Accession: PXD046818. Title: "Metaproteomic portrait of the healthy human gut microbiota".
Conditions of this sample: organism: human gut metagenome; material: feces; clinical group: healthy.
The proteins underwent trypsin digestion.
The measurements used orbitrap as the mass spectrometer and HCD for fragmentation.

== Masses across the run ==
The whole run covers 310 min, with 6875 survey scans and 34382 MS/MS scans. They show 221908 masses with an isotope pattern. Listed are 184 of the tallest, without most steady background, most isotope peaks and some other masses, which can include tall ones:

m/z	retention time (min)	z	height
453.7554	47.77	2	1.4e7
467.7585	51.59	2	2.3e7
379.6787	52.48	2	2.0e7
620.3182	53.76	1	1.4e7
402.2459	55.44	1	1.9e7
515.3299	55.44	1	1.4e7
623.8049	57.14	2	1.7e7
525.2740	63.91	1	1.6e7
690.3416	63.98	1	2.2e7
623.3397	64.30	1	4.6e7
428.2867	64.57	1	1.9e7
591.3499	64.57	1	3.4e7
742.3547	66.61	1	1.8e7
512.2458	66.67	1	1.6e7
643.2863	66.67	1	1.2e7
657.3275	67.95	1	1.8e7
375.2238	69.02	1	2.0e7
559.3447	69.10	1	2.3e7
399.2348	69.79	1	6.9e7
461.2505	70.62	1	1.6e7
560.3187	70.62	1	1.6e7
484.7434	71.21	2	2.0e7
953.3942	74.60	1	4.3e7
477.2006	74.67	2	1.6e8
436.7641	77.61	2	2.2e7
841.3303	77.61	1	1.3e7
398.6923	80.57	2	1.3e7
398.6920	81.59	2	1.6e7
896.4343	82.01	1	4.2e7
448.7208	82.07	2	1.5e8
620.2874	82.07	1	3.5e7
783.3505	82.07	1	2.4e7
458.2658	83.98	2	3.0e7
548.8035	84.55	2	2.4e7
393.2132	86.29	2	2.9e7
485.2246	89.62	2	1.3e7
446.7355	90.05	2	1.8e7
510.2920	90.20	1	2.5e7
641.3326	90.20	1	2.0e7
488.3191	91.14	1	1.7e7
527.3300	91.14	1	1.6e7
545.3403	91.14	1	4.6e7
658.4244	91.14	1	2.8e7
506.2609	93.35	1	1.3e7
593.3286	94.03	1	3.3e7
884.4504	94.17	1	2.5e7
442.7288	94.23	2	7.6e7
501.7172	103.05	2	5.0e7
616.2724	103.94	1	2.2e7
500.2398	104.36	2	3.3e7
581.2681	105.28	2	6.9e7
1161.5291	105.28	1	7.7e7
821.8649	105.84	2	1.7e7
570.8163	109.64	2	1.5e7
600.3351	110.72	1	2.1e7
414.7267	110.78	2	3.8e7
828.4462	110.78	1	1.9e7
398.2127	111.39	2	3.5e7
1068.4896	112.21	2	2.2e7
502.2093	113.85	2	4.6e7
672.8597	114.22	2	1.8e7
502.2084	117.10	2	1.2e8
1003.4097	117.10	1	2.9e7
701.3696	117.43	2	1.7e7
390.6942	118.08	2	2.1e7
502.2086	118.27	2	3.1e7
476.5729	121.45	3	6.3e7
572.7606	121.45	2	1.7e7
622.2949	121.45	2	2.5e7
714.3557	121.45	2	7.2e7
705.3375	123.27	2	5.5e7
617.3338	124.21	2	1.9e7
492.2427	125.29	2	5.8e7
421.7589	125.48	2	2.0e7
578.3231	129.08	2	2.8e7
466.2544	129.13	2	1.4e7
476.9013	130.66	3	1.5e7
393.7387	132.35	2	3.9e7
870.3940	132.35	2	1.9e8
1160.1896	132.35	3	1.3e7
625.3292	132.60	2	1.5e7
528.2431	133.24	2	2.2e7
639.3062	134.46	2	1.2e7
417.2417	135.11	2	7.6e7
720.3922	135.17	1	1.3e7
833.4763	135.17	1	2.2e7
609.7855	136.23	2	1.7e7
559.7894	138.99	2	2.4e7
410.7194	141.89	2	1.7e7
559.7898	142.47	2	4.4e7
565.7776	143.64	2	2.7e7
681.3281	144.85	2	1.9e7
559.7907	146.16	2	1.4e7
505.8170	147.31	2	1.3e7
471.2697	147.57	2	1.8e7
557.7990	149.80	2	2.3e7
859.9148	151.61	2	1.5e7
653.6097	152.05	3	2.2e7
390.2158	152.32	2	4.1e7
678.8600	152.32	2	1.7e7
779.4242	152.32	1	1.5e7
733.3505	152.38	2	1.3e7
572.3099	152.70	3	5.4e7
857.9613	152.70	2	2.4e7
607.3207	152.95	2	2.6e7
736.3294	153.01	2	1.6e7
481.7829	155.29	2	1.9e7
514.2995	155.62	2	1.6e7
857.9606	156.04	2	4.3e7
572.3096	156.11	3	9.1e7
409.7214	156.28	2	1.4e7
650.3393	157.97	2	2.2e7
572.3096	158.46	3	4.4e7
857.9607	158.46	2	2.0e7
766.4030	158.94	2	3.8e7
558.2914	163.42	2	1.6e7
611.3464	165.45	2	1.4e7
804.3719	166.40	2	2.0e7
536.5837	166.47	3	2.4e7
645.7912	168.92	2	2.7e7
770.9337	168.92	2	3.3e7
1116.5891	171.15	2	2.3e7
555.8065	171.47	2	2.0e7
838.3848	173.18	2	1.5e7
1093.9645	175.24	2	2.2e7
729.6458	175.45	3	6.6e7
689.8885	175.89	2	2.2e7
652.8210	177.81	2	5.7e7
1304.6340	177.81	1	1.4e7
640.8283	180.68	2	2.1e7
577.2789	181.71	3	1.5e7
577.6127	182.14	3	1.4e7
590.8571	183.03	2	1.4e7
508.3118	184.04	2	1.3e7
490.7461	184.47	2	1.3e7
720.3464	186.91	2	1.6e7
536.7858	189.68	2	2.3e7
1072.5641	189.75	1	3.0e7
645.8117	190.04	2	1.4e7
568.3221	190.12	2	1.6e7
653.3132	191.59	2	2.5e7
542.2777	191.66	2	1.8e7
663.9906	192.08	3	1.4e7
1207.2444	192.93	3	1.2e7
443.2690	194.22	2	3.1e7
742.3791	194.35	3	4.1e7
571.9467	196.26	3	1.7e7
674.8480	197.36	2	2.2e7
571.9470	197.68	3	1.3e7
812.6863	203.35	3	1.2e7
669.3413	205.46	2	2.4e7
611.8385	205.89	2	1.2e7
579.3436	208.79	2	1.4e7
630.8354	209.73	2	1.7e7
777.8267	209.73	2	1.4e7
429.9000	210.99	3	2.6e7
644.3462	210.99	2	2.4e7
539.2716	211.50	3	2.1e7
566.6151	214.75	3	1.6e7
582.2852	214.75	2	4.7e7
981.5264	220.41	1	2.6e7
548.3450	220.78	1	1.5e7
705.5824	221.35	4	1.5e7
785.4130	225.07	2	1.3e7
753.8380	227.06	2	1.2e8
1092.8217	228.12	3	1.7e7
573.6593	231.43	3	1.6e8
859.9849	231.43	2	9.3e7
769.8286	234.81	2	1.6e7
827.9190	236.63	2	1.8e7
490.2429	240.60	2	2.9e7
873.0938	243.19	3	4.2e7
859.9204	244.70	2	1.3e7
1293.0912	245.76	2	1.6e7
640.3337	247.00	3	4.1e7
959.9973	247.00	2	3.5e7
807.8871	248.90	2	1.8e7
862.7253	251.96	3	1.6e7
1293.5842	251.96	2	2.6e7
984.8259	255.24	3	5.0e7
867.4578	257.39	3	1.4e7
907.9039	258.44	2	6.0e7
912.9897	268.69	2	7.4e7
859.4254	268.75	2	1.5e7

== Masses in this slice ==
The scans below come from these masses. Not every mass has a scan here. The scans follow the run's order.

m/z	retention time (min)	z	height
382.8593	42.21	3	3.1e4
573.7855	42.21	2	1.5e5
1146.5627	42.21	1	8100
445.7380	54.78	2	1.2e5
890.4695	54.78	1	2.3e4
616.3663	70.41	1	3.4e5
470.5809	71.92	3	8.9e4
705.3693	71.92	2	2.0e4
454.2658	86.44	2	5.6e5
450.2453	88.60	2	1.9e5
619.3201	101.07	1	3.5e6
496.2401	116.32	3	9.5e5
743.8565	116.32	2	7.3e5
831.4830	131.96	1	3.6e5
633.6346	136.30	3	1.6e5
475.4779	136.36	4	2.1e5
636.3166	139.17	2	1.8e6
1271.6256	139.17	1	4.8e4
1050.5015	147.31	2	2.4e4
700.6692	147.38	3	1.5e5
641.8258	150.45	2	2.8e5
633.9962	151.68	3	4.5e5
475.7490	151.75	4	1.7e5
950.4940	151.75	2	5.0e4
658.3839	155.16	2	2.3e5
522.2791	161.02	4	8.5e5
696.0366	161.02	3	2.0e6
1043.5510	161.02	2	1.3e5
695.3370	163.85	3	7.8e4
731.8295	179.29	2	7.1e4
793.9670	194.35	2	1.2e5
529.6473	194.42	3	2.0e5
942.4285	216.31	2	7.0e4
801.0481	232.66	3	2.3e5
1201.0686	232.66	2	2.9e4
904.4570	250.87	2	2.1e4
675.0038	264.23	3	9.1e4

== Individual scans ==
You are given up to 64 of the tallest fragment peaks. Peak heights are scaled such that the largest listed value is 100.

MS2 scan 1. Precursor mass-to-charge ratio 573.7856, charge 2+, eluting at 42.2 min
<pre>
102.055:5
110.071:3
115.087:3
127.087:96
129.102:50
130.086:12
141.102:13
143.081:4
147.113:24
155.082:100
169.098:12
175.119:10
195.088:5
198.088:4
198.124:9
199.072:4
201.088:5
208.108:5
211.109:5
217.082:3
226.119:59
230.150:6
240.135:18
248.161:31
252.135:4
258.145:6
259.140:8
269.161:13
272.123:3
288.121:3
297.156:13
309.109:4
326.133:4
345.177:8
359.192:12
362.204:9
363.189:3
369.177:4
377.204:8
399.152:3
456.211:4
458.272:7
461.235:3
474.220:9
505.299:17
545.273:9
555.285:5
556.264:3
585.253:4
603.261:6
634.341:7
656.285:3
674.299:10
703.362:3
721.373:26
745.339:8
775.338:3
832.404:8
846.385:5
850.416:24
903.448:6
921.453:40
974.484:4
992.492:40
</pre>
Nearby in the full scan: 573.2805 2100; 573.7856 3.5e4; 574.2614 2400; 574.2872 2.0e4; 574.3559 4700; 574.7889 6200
Peak annotations: Imm-E (102.06), int AA-CO (115.09), a2 (127.09), y1-H2O (129.10), y1-NH3 (130.09), int PA-CO (141.10), int AA (143.08), y1 (147.11), b2 (155.08), int PA (169.10), a3 (198.12), int ES-H2O (199.07), int AE (201.09), b3-H2O (208.11), int ES (217.08), b3 (226.12), y2-H2O (230.15), int PAA (240.14), y2 (248.16), int EK (258.15), a4 (269.16), int AAE (272.12), int AES (288.12), b4 (297.16), int SEK (345.18), y3-H2O (359.19), int PAAE (369.18), y3 (377.20), int PAAES (456.21), y8^2+ (461.24), int ESEK (474.22), y4 (505.30), y10^2+ (545.27), int PAAESE (585.25), y5 (634.34), y6-H2O (703.36), y6 (721.37), y7-H2O (832.40), y7 (850.42), y8-H2O (903.45), y8 (921.45), y9-H2O (974.48), y9 (992.49)
Likeliest peptide: GPAAESEKETK, probability 0.99

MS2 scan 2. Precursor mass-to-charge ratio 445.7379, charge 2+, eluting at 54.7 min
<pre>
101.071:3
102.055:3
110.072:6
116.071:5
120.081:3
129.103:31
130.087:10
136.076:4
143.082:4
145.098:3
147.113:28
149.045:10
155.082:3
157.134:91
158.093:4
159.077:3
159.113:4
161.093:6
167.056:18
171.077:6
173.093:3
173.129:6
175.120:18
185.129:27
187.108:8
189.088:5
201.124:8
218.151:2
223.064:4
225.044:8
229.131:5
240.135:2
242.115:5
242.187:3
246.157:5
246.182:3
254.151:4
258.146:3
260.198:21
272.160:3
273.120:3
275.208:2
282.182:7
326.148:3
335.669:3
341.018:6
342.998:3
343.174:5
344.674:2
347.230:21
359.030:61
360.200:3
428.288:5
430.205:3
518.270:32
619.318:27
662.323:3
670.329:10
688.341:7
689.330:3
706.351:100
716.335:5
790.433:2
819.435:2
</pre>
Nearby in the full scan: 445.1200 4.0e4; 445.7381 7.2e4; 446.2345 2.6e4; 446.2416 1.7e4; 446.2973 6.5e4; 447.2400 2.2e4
Peak annotations: int TA-CO (145.10), int TA-H2O (155.08), a2 (157.13), y1-NH3 (158.09), int AS (159.08), int ST-CO (161.09), int ST-H2O (171.08), int TA (173.09), int LS-CO (173.13), y1 (175.12), b2 (185.13), int ST (189.09), int LS (201.12), y2-NH3 (229.13), y2 (246.16), b3-H2O (254.15), b3 (272.16), int ASN (273.12), y3-NH3 (343.17), y7-H2O^2+ (344.67), y3 (360.20), y4-NH3 (430.21), y5 (518.27), y6 (619.32), y7-H2O (688.34), y7-NH3 (689.33), y7 (706.35), y8 (819.44)
Likeliest peptide: ALSTASNAR, probability 0.99

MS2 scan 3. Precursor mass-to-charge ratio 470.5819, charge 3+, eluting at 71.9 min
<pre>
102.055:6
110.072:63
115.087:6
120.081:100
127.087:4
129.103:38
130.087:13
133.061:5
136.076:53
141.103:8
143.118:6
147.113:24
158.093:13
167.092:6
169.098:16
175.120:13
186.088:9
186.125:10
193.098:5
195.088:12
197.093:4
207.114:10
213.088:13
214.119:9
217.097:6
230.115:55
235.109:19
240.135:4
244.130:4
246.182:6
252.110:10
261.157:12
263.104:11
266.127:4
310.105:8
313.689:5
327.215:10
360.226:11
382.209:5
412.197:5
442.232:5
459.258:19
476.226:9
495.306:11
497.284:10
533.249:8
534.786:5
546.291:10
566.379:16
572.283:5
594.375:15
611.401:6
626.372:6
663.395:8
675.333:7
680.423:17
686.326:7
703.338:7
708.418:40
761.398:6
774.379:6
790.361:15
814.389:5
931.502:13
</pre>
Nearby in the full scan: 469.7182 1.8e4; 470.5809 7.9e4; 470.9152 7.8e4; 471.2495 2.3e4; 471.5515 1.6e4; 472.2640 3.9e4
Peak annotations: Imm-H (110.07), y1-H2O (129.10), y1-NH3 (130.09), Imm-Y (136.08), y1 (147.11), a2 (186.13), b2-NH3 (197.09), b2 (214.12), y2 (246.18), int GHG (252.11), int AGH (266.13), y3 (360.23), y4 (497.28), y9^2+ (534.79), y6 (761.40), y8 (931.50)
Likeliest peptide: VNAGHGLTYHNVK, probability 0.99

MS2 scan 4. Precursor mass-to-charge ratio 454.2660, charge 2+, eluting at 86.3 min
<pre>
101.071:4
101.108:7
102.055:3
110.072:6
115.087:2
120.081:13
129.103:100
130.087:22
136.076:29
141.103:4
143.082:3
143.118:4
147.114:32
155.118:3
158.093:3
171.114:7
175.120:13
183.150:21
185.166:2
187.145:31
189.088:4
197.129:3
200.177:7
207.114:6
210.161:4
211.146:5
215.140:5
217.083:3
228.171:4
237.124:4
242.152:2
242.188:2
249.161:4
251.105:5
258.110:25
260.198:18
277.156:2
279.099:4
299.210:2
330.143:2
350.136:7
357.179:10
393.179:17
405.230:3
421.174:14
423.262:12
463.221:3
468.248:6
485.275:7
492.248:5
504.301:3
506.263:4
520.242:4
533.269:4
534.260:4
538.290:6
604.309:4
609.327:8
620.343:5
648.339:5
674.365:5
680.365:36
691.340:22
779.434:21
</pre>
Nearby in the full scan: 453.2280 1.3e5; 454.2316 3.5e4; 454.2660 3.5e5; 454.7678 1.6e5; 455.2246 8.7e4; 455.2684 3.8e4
Peak annotations: a1 (101.11), y1-H2O (129.10), y1-NH3 (130.09), Imm-Y (136.08), y1 (147.11), a2 (200.18), b2-H2O (210.16), b2-NH3 (211.15), b2 (228.17), int VAA (242.15), y2-H2O (242.19), int AAD (258.11), y2 (260.20), b3 (299.21), int ADY (350.14), int VAAD (357.18), int AADY (421.17), y3 (423.26), int ADYL (463.22), b5-NH3 (468.25), b5 (485.28), y4 (538.29), y5 (609.33), a6 (620.34), b6 (648.34), y6 (680.37), y7 (779.43)
Likeliest peptide: KVAADYLK, probability 0.99

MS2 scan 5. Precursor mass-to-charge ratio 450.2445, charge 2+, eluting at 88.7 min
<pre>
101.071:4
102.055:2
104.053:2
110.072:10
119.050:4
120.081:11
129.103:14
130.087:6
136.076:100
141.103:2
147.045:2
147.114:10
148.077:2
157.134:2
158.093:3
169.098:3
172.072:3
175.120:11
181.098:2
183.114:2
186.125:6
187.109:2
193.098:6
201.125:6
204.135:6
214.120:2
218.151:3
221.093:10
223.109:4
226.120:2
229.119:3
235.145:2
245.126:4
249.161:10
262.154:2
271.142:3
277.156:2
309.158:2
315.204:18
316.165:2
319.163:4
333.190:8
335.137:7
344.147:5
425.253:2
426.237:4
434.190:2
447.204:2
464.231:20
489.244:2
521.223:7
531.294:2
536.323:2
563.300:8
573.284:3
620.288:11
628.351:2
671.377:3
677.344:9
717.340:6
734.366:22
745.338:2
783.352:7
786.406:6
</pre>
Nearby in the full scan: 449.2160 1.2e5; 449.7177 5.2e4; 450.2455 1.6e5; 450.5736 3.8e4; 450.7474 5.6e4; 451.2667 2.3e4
Peak annotations: Imm-Q (101.07), y1-H2O (129.10), y1-NH3 (130.09), y1 (147.11), a2 (201.13), y2 (218.15), b2 (229.12), y3 (315.20), b3 (344.15), y4-H2O (425.25), y4-NH3 (426.24), y6 (671.38), y7 (786.41)
Likeliest peptide: LDDIQPAK, probability 0.90

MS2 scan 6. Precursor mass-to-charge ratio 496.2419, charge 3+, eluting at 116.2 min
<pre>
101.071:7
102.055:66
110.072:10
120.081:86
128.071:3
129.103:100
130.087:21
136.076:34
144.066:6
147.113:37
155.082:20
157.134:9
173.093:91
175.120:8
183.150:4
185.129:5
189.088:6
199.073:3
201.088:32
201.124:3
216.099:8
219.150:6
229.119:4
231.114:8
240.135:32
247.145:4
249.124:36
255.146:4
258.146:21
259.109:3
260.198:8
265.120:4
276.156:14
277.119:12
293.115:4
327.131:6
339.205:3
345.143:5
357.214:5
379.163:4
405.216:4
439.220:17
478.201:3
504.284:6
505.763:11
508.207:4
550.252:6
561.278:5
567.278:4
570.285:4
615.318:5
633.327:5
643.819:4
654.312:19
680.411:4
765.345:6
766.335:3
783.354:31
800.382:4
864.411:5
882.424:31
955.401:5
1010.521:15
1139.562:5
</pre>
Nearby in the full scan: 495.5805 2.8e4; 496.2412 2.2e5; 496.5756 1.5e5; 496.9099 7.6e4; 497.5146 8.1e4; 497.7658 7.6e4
Peak annotations: Imm-Q (101.07), Imm-E (102.06), Imm-F (120.08), y1-H2O (129.10), y1-NH3 (130.09), Imm-Y (136.08), y1 (147.11), a2 (173.09), b2 (201.09), int VE-CO (201.12), int SQ (216.10), int VE (229.12), int EF-CO (249.12), y2-H2O (258.15), int EF-H2O (259.11), int YE-CO (265.12), y2 (276.16), int EF (277.12), int YE (293.12), int ESQ-H2O (327.13), int EKV-H2O (339.21), int ESQ (345.14), int EKV (357.21), int SQY (379.16), int FEK (405.22), y3 (439.22), int FEKV (504.28), y8^2+ (505.76), int ESQY (508.21), y4-NH3 (550.25), y9-H2O^2+ (561.28), y4 (567.28), y9^2+ (570.29), y10^2+ (643.82), y5 (654.31), y6-H2O (765.35), y6-NH3 (766.34), y6 (783.35), y7-H2O (864.41), y7 (882.42), y8 (1010.52), y9 (1139.56)
Likeliest peptide: AEFEKVESQYEK, probability 0.99

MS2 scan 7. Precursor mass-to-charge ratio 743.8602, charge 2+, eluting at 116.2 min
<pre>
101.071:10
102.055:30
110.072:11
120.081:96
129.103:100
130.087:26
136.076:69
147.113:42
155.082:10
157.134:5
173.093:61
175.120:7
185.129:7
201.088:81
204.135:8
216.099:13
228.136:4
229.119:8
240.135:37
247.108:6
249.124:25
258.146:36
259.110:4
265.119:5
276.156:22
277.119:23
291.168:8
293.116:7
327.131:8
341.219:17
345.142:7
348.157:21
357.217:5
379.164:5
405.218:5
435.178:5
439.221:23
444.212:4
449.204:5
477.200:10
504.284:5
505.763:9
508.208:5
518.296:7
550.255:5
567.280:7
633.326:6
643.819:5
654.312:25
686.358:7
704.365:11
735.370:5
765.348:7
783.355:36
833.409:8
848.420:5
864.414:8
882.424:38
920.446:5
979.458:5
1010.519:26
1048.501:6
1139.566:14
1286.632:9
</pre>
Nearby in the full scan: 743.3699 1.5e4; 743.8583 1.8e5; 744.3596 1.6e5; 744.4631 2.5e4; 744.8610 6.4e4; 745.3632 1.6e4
Same neutral mass as scan 6, in a different charge state and at about the same time. Shared peaks include scan 6's y4, y5, y6, y7, y8, y8^2+, y9 and y10^2+.
Peak annotations: Imm-Q (101.07), Imm-E (102.06), Imm-F (120.08), y1-H2O (129.10), y1-NH3 (130.09), Imm-Y (136.08), y1 (147.11), a2 (173.09), b2 (201.09), int SQ (216.10), int VE (229.12), int EF-CO (249.12), y2-H2O (258.15), int EF-H2O (259.11), int YE-CO (265.12), y2 (276.16), int EF (277.12), int YE (293.12), int ESQ-H2O (327.13), int ESQ (345.14), b3 (348.16), int EKV (357.22), int SQY (379.16), int FEK (405.22), y3 (439.22), int VESQ (444.21), a4 (449.20), b4 (477.20), int FEKV (504.28), y8^2+ (505.76), int ESQY (508.21), y4-NH3 (550.26), y4 (567.28), y10^2+ (643.82), y5 (654.31), b6-H2O (686.36), b6 (704.37), y6-H2O (765.35), y6 (783.36), b7 (833.41), y7-H2O (864.41), y7 (882.42), b8 (920.45), y8 (1010.52), b9 (1048.50), y9 (1139.57), y10 (1286.63)
Likeliest peptide: AEFEKVESQYEK, probability 0.99

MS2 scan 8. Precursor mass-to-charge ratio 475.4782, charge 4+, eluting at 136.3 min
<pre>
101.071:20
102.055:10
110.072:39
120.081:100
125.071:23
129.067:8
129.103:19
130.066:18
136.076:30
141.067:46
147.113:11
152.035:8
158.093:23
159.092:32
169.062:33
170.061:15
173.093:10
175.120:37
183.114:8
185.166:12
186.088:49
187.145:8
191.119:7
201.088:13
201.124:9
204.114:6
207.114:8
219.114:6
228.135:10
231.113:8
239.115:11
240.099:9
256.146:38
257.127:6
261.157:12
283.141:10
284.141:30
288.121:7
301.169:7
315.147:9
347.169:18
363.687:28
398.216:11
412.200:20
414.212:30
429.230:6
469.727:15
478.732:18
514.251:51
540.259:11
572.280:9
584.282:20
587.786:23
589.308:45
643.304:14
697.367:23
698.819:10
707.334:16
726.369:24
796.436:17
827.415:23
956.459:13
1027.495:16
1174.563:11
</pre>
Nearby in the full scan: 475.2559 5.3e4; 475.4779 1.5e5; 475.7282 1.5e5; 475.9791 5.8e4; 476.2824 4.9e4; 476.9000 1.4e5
Peak annotations: Imm-Q (101.07), Imm-E (102.06), Imm-H (110.07), Imm-F (120.08), a2 (158.09), y4^3+ (159.09), b2-NH3 (169.06), int AE-CO (173.09), y1 (175.12), b2 (186.09), int FA-CO (191.12), int AE (201.09), int FA (219.11), int TH (239.12), int PW-CO (256.15), int QQ (257.13), b3 (283.14), int PW (284.14), int WQ (315.15), y3 (347.17), y6^2+ (363.69), int PWQ (412.20), y7^2+ (414.21), y8-H2O^2+ (469.73), y8^2+ (478.73), y9^2+ (514.25), int PWQQ (540.26), y5-NH3 (572.28), y10^2+ (587.79), y5 (589.31), y11-NH3^2+ (643.30), b6-H2O (707.33), y6 (726.37), y7 (827.42), y8 (956.46), y9 (1027.50), y10 (1174.56)
Likeliest peptide: ANPWQQFAETHNKGDR, probability 0.99

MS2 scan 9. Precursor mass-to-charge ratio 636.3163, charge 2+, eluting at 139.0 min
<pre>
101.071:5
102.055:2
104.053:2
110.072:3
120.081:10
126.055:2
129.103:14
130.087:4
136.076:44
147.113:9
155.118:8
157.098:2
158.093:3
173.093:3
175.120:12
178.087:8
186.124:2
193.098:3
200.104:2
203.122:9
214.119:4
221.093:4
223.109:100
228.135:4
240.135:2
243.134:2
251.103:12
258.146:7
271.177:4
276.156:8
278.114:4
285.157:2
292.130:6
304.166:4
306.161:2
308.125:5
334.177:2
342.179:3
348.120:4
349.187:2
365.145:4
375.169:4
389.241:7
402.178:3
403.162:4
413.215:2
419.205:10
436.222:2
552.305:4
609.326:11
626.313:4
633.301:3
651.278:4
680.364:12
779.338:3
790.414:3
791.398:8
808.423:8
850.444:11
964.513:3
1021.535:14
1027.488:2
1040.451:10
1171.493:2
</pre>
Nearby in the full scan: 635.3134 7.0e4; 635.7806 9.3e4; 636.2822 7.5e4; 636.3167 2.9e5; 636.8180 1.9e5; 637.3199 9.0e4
Peak annotations: Imm-Q (101.07), Imm-E (102.06), y1-H2O (129.10), y1-NH3 (130.09), Imm-Y (136.08), y1 (147.11), int GV (157.10), int YG-CO (193.10), int QA (200.10), int GGV (214.12), int YG (221.09), a2 (223.11), int VQ (228.14), int LE (243.13), b2 (251.10), y2-H2O (258.15), y2 (276.16), int YGG (278.11), int GVQ (285.16), int AGY (292.13), b3 (308.13), int GYL (334.18), int GGVQ (342.18), b4 (365.15), y3 (389.24), y4 (552.31), y5 (609.33), y6 (680.36), y7-H2O (790.41), y7-NH3 (791.40), y7 (808.42), y9 (964.51), y10 (1021.54)
Likeliest peptide: SYGGVQAGYLEK, probability 0.99

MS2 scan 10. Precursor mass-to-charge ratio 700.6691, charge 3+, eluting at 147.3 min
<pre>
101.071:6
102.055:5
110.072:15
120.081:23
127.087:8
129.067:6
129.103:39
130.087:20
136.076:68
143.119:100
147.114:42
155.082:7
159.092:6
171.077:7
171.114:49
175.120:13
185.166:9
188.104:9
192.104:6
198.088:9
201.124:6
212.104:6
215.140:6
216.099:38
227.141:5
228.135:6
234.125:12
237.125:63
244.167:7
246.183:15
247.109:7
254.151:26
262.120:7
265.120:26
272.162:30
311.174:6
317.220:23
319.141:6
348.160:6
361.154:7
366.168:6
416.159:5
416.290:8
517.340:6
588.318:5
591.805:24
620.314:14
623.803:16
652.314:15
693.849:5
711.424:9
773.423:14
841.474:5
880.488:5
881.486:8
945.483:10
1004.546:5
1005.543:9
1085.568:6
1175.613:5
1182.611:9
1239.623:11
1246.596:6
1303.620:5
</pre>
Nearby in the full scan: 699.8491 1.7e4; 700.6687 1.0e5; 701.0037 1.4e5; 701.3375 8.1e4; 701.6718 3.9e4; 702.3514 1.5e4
Peak annotations: Imm-H (110.07), Imm-F (120.08), int GP-CO (127.09), y1-H2O (129.10), y1-NH3 (130.09), Imm-Y (136.08), a2 (143.12), y1 (147.11), int GP (155.08), b2 (171.11), int TN-CO (188.10), int TN-H2O (198.09), int TV (201.12), int GPG (212.10), int IT (215.14), int TN (216.10), int NF-CO (234.13), int TY-CO (237.13), a3 (244.17), y2 (246.18), int TY-H2O (247.11), b3-H2O (254.15), int NF (262.12), int TY (265.12), b3 (272.16), y3 (317.22), int NFG (319.14), int TYT (366.17), y4 (416.29), y5 (517.34), y12-CH4SO^2+ (591.81), y13-CH4SO^2+ (620.31), y12^2+ (623.80), y13^2+ (652.31), y7 (711.42), y9-CH4SO (881.49), y9 (945.48), y13-CH4SO (1239.62), y12 (1246.60), y13 (1303.62)
Likeliest peptide: GITYTNFGPGM(ox)SM(ox)GHTVAVK, probability 0.98

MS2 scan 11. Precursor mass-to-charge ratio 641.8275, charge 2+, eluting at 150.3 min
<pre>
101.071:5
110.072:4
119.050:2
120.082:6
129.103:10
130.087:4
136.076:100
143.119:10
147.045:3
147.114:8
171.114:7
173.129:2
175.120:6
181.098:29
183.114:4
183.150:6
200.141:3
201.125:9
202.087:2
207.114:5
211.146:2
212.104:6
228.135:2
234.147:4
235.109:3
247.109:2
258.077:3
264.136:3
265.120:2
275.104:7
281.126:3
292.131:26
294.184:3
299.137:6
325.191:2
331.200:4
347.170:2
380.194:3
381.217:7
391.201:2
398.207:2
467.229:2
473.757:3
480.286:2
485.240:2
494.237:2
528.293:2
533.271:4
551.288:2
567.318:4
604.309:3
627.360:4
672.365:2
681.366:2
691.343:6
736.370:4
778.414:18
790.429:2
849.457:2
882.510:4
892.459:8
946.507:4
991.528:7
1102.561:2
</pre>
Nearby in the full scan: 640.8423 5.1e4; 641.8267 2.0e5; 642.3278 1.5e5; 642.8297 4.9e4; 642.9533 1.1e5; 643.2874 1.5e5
Peak annotations: Imm-Q (101.07), Imm-F (120.08), y1-H2O (129.10), y1-NH3 (130.09), Imm-Y (136.08), y1 (147.11), int QV-CO (200.14), int SF-CO (207.11), int NP (212.10), int QV (228.14), int SF (235.11), a2 (264.14), b2-NH3 (275.10), int PNS-H2O (281.13), b2 (292.13), y2 (294.18), int PNS (299.14), y3 (381.22), b3 (391.20), int PNSV (398.21), y4 (480.29), int PNSVS (485.24), y10-H2O^2+ (551.29), y5 (567.32), y6 (681.37), y7 (778.41), y8 (892.46), y9 (991.53), y10-NH3 (1102.56)
Likeliest peptide: YQVNPNSVSFK, probability 0.99

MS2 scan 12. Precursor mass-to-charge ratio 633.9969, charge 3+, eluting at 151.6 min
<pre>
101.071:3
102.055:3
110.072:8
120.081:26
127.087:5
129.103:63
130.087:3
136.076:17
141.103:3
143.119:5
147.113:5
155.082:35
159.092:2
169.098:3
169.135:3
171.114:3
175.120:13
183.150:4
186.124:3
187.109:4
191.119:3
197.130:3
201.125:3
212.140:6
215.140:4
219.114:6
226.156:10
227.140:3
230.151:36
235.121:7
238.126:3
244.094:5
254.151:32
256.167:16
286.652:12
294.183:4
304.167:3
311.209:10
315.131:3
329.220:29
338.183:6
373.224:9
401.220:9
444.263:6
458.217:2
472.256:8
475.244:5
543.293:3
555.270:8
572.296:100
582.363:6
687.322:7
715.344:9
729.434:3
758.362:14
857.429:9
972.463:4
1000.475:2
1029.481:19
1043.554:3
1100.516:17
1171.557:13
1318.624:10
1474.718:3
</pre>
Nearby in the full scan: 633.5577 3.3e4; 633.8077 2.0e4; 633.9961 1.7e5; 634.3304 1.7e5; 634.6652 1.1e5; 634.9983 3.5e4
Peak annotations: Imm-H (110.07), Imm-F (120.08), int PG-CO (127.09), Imm-Y (136.08), int VA-CO (143.12), int PG (155.08), int VP-CO (169.14), int VA (171.11), y1 (175.12), int FA-CO (191.12), int VP (197.13), b2-H2O (212.14), int FA (219.11), b2 (230.15), int PH (235.12), y3^2+ (238.13), int AGD (244.09), int VPG (254.15), y4^2+ (286.65), int GVF (304.17), b3-H2O (311.21), int AAGD (315.13), b3 (329.22), y2 (338.18), int PGVF (401.22), y3-NH3 (458.22), int PGVFA (472.26), y3 (475.24), int PGVFAA (543.29), y4-NH3 (555.27), y4 (572.30), b6 (582.36), y5 (687.32), b7 (729.43), y6 (758.36), y7 (857.43), y8 (972.46), y9 (1029.48), b11 (1043.55), y10 (1100.52), y11 (1171.56), y12 (1318.62), y14 (1474.72)
Likeliest peptide: TKVPGVFAAGDVADPHYR, probability 0.99

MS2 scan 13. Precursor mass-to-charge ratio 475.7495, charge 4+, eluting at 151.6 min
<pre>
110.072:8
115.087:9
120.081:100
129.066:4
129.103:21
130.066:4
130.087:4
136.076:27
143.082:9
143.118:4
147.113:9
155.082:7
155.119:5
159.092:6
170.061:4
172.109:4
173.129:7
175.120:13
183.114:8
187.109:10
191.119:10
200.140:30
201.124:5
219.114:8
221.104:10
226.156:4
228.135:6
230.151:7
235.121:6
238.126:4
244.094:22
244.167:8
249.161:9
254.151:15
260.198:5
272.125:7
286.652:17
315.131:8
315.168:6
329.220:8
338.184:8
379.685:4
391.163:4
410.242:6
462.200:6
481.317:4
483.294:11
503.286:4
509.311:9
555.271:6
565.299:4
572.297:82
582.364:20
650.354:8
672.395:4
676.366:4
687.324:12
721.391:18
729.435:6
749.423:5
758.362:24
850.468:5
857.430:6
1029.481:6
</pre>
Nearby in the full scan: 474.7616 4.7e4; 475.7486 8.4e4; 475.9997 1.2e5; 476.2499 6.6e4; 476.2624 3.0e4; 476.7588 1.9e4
Same neutral mass as scan 12, at another charge and at about the same time. Recurring here: scan 12's y2, y3^2+, y4, y4^2+, y5, y6, y7 and y9.
Peak annotations: Imm-H (110.07), int AA-CO (115.09), Imm-F (120.08), int AG (129.07), Imm-Y (136.08), int AA (143.08), int PG (155.08), y1 (175.12), int FA-CO (191.12), int FA (219.11), b2 (230.15), int PH (235.12), y3^2+ (238.13), int AGD (244.09), int VPG (254.15), int GDV (272.13), y4^2+ (286.65), int AAGD (315.13), b3 (329.22), y2 (338.18), y6^2+ (379.69), b5 (483.29), y4-NH3 (555.27), y4 (572.30), b6 (582.36), y5 (687.32), b7 (729.44), y6 (758.36), y7 (857.43), y9 (1029.48)
Likeliest peptide: TKVPGVFAAGDVADPHYR, probability 0.99

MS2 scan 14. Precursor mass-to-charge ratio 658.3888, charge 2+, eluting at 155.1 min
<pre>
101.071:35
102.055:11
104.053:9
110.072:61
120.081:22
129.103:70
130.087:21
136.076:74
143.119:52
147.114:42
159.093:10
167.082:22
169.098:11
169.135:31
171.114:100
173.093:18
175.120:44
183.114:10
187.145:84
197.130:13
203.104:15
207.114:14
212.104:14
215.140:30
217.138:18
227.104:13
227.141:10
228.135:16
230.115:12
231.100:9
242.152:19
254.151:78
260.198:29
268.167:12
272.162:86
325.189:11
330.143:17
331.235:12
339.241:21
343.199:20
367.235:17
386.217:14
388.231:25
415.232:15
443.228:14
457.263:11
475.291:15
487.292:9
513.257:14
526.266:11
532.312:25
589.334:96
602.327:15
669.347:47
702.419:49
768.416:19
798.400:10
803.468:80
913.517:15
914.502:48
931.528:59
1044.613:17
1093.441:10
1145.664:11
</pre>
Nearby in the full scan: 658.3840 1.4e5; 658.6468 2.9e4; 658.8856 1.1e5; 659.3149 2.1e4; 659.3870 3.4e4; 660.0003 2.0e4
Peak annotations: Imm-Q (101.07), y1-H2O (129.10), y1-NH3 (130.09), a2 (143.12), y1 (147.11), b2 (171.11), int AT (173.09), int TI-CO (187.15), int TI-H2O (197.13), int QT-H2O (212.10), int TI (215.14), int LGG (228.14), int QT (230.12), int IQ (242.15), b3-H2O (254.15), y2 (260.20), b3 (272.16), y3 (331.24), y8-NH3^2+ (343.20), b4-H2O (367.24), y10-H2O^2+ (457.26), y5 (475.29), y6 (532.31), y7 (589.33), y8 (702.42), y9 (803.47), y10-H2O (913.52), y10-NH3 (914.50), y10 (931.53), y11 (1044.61), y12 (1145.66)
Likeliest peptide: VATIQTLGGSGALK, probability 0.90

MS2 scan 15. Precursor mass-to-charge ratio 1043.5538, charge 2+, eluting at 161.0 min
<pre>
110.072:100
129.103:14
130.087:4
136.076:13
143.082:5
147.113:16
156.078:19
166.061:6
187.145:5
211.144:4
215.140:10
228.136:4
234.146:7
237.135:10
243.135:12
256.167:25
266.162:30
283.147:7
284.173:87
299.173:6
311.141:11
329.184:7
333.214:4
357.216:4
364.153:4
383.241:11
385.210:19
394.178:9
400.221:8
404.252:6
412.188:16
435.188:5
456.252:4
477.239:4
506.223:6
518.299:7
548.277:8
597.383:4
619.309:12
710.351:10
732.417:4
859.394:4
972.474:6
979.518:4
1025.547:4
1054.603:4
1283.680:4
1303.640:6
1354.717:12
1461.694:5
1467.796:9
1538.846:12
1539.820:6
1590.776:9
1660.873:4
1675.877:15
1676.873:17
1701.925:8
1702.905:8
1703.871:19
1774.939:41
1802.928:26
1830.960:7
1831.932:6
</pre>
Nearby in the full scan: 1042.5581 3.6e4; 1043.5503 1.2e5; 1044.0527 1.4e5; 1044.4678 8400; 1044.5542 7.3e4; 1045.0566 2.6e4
Peak annotations: Imm-H (110.07), y1-H2O (129.10), y1-NH3 (130.09), Imm-Y (136.08), b2 (143.08), y1 (147.11), int TL-CO (187.15), int TL (215.14), int VH (237.14), int IE (243.14), b3 (256.17), y2-H2O (266.16), y2 (284.17), int IAN (299.17), a4 (357.22), int EYA (364.15), y3 (383.24), b4 (385.21), int AIEY (477.24), b5 (548.28), y5 (597.38), b6 (619.31), y9 (1054.60), y11 (1283.68), b12 (1303.64), y12 (1354.72), y13 (1467.80), y14 (1538.85), b15 (1590.78), a16 (1675.88), a16 isotope (1676.87), y15 (1701.93), b16 (1703.87), a17 (1774.94), b17 (1802.93), y16 (1830.96)
Likeliest peptide: AAIEYAIANDRDSVTLVHK, probability 0.99

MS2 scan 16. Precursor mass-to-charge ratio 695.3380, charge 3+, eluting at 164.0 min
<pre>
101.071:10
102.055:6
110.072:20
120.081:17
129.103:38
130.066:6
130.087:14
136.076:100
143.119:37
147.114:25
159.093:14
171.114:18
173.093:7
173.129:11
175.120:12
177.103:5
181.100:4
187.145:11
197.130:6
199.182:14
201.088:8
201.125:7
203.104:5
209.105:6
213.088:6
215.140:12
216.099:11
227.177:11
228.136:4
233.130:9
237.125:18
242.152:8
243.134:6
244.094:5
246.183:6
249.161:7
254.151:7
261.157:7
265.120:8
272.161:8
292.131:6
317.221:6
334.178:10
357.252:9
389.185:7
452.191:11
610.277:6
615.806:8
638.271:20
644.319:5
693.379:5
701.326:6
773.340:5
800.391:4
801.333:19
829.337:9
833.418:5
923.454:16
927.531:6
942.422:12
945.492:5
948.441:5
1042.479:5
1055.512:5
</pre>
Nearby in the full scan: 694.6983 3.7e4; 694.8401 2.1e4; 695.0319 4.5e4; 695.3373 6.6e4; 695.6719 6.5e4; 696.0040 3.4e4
Compared with scan 10, this peptide measures about 15.99 Da lighter. The peaks in common include scan 10's b2, b3, y1, y2, y3 and y9. Moved by the same mass, divided by the ion's charge: that scan's y12^2+ to 615.81, y13^2+ to 644.32.
Peak annotations: Imm-H (110.07), Imm-F (120.08), y1-H2O (129.10), y1-NH3 (130.09), Imm-Y (136.08), a2 (143.12), y1 (147.11), b2 (171.11), y2 (246.18), b3-H2O (254.15), b3 (272.16), y3 (317.22), y12^2+ (615.81), y13^2+ (644.32), y9 (945.49), y18-H2O^2+ (948.44)
Likeliest peptide: GITYTNFGPGMSM(ox)GHTVAVK, probability 0.70; or GITYTNFGP(ox)GMSMGHTVAVK, probability 0.10

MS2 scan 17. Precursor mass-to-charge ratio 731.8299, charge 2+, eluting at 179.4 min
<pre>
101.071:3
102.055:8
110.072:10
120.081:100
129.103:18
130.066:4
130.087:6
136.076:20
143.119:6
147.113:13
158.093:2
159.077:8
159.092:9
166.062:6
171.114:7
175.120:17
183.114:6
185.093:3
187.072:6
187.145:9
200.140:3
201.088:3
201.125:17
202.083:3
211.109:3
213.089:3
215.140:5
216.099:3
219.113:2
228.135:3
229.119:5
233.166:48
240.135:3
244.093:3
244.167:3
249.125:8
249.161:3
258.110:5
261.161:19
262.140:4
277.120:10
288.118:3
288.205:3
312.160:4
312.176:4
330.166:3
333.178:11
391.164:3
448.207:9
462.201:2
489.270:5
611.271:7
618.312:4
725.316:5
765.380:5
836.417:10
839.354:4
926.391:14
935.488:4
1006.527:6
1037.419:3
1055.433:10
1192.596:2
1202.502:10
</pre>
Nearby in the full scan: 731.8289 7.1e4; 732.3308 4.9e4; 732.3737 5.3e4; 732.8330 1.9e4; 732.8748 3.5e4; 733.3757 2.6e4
Peak annotations: no ion series assigned
Likeliest peptide: unidentified

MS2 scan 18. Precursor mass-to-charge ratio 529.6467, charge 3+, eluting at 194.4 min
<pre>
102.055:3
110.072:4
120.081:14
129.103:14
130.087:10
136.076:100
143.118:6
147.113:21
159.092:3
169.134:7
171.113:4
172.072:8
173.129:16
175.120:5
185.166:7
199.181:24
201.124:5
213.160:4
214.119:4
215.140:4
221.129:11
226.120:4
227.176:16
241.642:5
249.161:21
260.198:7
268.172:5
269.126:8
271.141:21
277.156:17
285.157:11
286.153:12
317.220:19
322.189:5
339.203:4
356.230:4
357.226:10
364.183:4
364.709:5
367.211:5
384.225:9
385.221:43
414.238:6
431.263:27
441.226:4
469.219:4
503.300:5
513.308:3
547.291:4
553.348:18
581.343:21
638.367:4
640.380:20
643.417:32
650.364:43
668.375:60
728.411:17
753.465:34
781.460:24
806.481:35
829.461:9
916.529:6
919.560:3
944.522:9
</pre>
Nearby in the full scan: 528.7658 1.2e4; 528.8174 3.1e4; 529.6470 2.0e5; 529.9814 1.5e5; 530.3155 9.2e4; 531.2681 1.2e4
Peak annotations: a1 (102.06), y1-H2O (129.10), y1-NH3 (130.09), Imm-Y (136.08), int GI-CO (143.12), y1 (147.11), int GI (171.11), int NG (172.07), int SI-CO (173.13), int LV-CO (185.17), int SI (201.12), int LV (213.16), int VN (214.12), b4^2+ (241.64), int IY-CO (249.16), y2 (260.20), b2-NH3 (269.13), int VNG (271.14), int IY (277.16), int NGI (285.16), b2 (286.15), y3 (317.22), a3 (357.23), b3-H2O (367.21), int LVNG (384.23), b3 (385.22), y4-NH3 (414.24), y4 (431.26), y5-NH3 (513.31), a5 (553.35), b5 (581.34), a6 (640.38), y6 (643.42), b6-H2O (650.36), b6 (668.38), a7 (753.47), b7 (781.46), y7 (806.48), a8 (916.53), y8 (919.56), b8 (944.52)
Likeliest peptide: ERVPVSIYLVNGIK, probability 0.99

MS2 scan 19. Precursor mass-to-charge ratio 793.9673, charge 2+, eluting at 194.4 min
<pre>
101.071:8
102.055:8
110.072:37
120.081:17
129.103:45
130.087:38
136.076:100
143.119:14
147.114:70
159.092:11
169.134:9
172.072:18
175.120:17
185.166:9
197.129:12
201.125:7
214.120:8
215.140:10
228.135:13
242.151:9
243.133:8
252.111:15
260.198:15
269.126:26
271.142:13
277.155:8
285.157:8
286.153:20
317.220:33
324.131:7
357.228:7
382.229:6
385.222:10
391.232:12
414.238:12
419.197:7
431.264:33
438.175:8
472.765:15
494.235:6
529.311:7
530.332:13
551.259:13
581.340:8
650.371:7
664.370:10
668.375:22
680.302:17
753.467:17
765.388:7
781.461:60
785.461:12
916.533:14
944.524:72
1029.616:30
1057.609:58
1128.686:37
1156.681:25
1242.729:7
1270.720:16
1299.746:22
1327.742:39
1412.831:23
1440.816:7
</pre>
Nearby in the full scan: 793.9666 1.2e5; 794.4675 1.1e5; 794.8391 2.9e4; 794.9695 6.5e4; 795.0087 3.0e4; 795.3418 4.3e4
The same neutral mass as scan 18, at another charge and at about the same time. Shared peaks include scan 18's b5, b6, b7, b8, y1, y2, y3 and y4.
Peak annotations: a1 (102.06), y1-H2O (129.10), y1-NH3 (130.09), Imm-Y (136.08), y1 (147.11), int VP-CO (169.13), int NG (172.07), int VP (197.13), int SI (201.13), int VN (214.12), y2 (260.20), b2-NH3 (269.13), int VNG (271.14), int IY (277.16), int NGI (285.16), b2 (286.15), y3 (317.22), a3 (357.23), b7-H2O^2+ (382.23), b3 (385.22), b7^2+ (391.23), y4-NH3 (414.24), y4 (431.26), b8^2+ (472.77), b9^2+ (529.31), y5 (530.33), b5 (581.34), b6-H2O (650.37), b12^2+ (664.37), b6 (668.38), a7 (753.47), b7 (781.46), parent-NH3^2+ (785.46), a8 (916.53), b8 (944.52), a9 (1029.62), b9 (1057.61), a10 (1128.69), b10 (1156.68), a11 (1242.73), b11 (1270.72), a12 (1299.75), b12 (1327.74), a13 (1412.83), b13 (1440.82)
Likeliest peptide: ERVPVSIYLVNGIK, probability 0.99

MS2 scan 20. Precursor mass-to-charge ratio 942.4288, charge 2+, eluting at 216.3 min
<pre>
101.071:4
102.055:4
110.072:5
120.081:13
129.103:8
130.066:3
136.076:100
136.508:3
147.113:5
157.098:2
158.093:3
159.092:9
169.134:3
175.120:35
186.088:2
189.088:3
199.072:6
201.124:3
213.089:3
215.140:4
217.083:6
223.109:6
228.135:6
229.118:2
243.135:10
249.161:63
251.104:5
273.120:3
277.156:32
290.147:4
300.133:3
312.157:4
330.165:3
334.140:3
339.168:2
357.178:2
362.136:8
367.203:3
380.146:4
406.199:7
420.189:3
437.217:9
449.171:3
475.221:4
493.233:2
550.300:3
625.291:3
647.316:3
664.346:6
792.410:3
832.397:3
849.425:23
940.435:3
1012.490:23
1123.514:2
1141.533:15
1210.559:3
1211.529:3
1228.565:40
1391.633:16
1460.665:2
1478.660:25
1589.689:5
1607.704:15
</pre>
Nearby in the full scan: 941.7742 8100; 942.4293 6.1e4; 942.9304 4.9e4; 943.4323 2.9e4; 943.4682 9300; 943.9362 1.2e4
Peak annotations: Imm-Q (101.07), Imm-E (102.06), Imm-F (120.08), Imm-Y (136.08), y1-NH3 (158.09), y1 (175.12), int GQ (186.09), int ES-CO (189.09), int ES-H2O (199.07), int LE-CO (215.14), int ES (217.08), int SY-CO (223.11), int NI (228.14), int LE (243.14), a2 (249.16), int SY (251.10), y2-NH3 (273.12), b2 (277.16), y2 (290.15), int GQN (300.13), int LES-H2O (312.16), int LES (330.17), int ESY-H2O (362.14), int ESY (380.15), b3 (406.20), y3-NH3 (420.19), y3 (437.22), b4-H2O (475.22), b4 (493.23), y4 (550.30), y5-NH3 (647.32), y5 (664.35), y6 (792.41), y7-NH3 (832.40), y7 (849.43), y8 (1012.49), y9-H2O (1123.51), y9 (1141.53), y10-H2O (1210.56), y10-NH3 (1211.53), y10 (1228.57), y11 (1391.63), y12 (1478.66), y13-H2O (1589.69), y13 (1607.70)
Likeliest peptide: YLESYSEYGQNIFDR, probability 0.99

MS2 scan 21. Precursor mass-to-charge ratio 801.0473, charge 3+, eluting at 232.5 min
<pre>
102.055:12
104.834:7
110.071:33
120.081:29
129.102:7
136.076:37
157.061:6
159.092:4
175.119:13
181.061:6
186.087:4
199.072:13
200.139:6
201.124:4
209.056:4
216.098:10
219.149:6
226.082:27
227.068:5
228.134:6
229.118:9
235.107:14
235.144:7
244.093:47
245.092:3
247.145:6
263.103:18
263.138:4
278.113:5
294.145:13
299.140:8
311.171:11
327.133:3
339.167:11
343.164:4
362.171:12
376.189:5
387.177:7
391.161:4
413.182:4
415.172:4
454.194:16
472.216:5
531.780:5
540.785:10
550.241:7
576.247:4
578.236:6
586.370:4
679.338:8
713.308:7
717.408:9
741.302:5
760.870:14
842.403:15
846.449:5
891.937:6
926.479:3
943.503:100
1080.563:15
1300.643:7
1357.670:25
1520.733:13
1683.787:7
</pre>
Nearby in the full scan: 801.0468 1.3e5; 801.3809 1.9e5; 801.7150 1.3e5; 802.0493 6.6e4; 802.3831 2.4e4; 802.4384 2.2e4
Peak annotations: a1 (102.06), Imm-H (110.07), Imm-F (120.08), Imm-Y (136.08), y1 (175.12), int GQ (186.09), int NI-CO (200.14), int ID-CO (201.12), a2 (216.10), int FV-CO (219.15), b2-H2O (226.08), b2-NH3 (227.07), int NI (228.13), int ID (229.12), int DF-CO (235.11), int VY-CO (235.14), b2 (244.09), int FV (247.15), int DF (263.10), int VY (263.14), int YGG (278.11), int YY-CO (299.14), int YY (327.13), b3-H2O (339.17), int NID (343.16), int DFV (362.17), int IDF (376.19), int GGYH (415.17), b4-H2O (454.19), y9-H2O^2+ (531.78), y9^2+ (540.79), y5 (586.37), y12^2+ (679.34), y6 (717.41), y13^2+ (760.87), y14^2+ (842.40), y7 (846.45), y15^2+ (891.94), y8-NH3 (926.48), y8 (943.50), y9 (1080.56), y11 (1300.64), y12 (1357.67), y13 (1520.73), y14 (1683.79)
Likeliest peptide: ENIDFVYYGGYHPEMGQILR, probability 0.99

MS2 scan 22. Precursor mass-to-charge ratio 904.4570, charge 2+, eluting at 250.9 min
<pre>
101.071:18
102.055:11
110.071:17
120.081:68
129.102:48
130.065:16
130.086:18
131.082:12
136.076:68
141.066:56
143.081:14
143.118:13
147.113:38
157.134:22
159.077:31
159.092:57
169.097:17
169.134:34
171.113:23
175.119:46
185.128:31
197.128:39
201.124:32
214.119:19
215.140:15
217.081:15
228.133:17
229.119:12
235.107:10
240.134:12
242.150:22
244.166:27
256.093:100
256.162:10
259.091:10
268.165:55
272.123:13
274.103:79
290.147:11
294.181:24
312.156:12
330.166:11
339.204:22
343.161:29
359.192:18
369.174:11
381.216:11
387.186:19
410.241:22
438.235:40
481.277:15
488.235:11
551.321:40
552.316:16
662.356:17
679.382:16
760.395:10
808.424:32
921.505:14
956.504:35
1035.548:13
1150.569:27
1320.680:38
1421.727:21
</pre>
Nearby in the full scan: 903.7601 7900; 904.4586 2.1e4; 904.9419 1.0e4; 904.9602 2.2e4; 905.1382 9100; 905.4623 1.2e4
Peak annotations: Imm-Q (101.07), Imm-E (102.06), Imm-F (120.08), y1-H2O (129.10), y1-NH3 (130.09), a2 (131.08), b2-H2O (141.07), int GL-CO (143.12), y1 (147.11), b2 (159.08), int GL (171.11), int LT-H2O (197.13), int DL-CO (201.12), int LT (215.14), int TD (217.08), int NL (228.13), int DL (229.12), int SF (235.11), int QL (242.15), b3-H2O (256.09), b3 (274.10), y2 (294.18), int TDL-H2O (312.16), int TDL (330.17), int LDN (343.16), a4 (359.19), b4-H2O (369.17), y3 (381.22), b4 (387.19), y4 (438.24), b5 (488.24), y5 (551.32), y6-NH3 (662.36), y6 (679.38), y7 (808.42), y8 (921.51), y9 (1035.55), y10 (1150.57), y12 (1320.68), y13 (1421.73)
Likeliest peptide: GTDLTGLDNLEQLGSFK, probability 0.99

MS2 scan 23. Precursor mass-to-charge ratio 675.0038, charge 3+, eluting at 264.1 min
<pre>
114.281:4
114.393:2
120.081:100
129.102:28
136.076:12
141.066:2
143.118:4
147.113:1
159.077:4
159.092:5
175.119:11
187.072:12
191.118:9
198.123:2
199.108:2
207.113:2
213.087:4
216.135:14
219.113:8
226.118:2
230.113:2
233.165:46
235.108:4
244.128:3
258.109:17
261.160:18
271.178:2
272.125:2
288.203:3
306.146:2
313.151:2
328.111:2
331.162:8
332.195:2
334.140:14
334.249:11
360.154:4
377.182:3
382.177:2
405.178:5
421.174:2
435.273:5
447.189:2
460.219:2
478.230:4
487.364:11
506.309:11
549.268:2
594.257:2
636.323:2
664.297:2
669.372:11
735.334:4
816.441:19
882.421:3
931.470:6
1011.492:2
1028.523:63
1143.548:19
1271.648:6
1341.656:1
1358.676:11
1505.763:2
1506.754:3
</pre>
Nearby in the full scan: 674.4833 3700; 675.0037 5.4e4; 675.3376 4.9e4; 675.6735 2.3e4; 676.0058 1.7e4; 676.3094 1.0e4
Peak annotations: Imm-F (120.08), Imm-Y (136.08), int AD-CO (159.08), y1 (175.12), int AD (187.07), int FA-CO (191.12), int SK-H2O (198.12), int FS-CO (207.11), int DP (213.09), int SK (216.14), int FA (219.11), a2 (233.17), int FS (235.11), int KD (244.13), int ADA (258.11), b2 (261.16), y2-NH3 (271.18), y2 (288.20), int AFS (306.15), int SKD-H2O (313.15), int SKD (331.16), b3 (332.20), int FAD (334.14), int PDF (360.15), int FYA (382.18), int FADA (405.18), int DAFS (421.17), y3 (435.27), int FSKD (478.23), y4 (506.31), int PDFYA (594.26), y10^2+ (636.32), y5 (669.37), y6 (816.44), y7 (931.47), y8-NH3 (1011.49), y8 (1028.52), y9 (1143.55), y10 (1271.65), y11-NH3 (1341.66), y11 (1358.68)
Likeliest peptide: LFADAFSKDPDFYAFIR, probability 0.99

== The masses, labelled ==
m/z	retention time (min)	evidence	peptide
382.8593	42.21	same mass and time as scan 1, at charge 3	GPAAESEKETK
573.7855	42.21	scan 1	GPAAESEKETK
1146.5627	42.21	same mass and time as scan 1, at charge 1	GPAAESEKETK
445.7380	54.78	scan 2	ALSTASNAR
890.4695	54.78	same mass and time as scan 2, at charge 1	ALSTASNAR
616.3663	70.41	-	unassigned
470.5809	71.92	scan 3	VNAGHGLTYHNVK
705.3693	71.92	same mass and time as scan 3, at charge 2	VNAGHGLTYHNVK
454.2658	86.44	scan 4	KVAADYLK
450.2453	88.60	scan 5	LDDIQPAK
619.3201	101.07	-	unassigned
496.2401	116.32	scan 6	AEFEKVESQYEK
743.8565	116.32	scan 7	AEFEKVESQYEK
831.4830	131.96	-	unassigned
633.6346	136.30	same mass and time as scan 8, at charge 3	ANPWQQFAETHNKGDR
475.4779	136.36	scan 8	ANPWQQFAETHNKGDR
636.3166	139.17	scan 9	SYGGVQAGYLEK
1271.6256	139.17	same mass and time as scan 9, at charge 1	SYGGVQAGYLEK
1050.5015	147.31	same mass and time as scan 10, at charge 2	GITYTNFGPGM(ox)SM(ox)GHTVAVK
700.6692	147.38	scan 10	GITYTNFGPGM(ox)SM(ox)GHTVAVK
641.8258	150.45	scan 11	YQVNPNSVSFK
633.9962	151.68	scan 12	TKVPGVFAAGDVADPHYR
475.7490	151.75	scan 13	TKVPGVFAAGDVADPHYR
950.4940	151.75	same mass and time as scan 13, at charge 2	TKVPGVFAAGDVADPHYR
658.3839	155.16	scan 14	VATIQTLGGSGALK
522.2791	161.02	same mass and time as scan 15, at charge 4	AAIEYAIANDRDSVTLVHK
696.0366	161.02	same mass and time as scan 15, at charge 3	AAIEYAIANDRDSVTLVHK
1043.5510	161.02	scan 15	AAIEYAIANDRDSVTLVHK
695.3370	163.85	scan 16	GITYTNFGPGMSM(ox)GHTVAVK (site uncertain)
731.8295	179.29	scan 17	unassigned
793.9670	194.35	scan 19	ERVPVSIYLVNGIK
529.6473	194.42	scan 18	ERVPVSIYLVNGIK
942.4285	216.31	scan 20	YLESYSEYGQNIFDR
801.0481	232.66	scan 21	ENIDFVYYGGYHPEMGQILR
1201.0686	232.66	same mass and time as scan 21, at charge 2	ENIDFVYYGGYHPEMGQILR
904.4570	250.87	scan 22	GTDLTGLDNLEQLGSFK
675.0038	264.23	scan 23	LFADAFSKDPDFYAFIR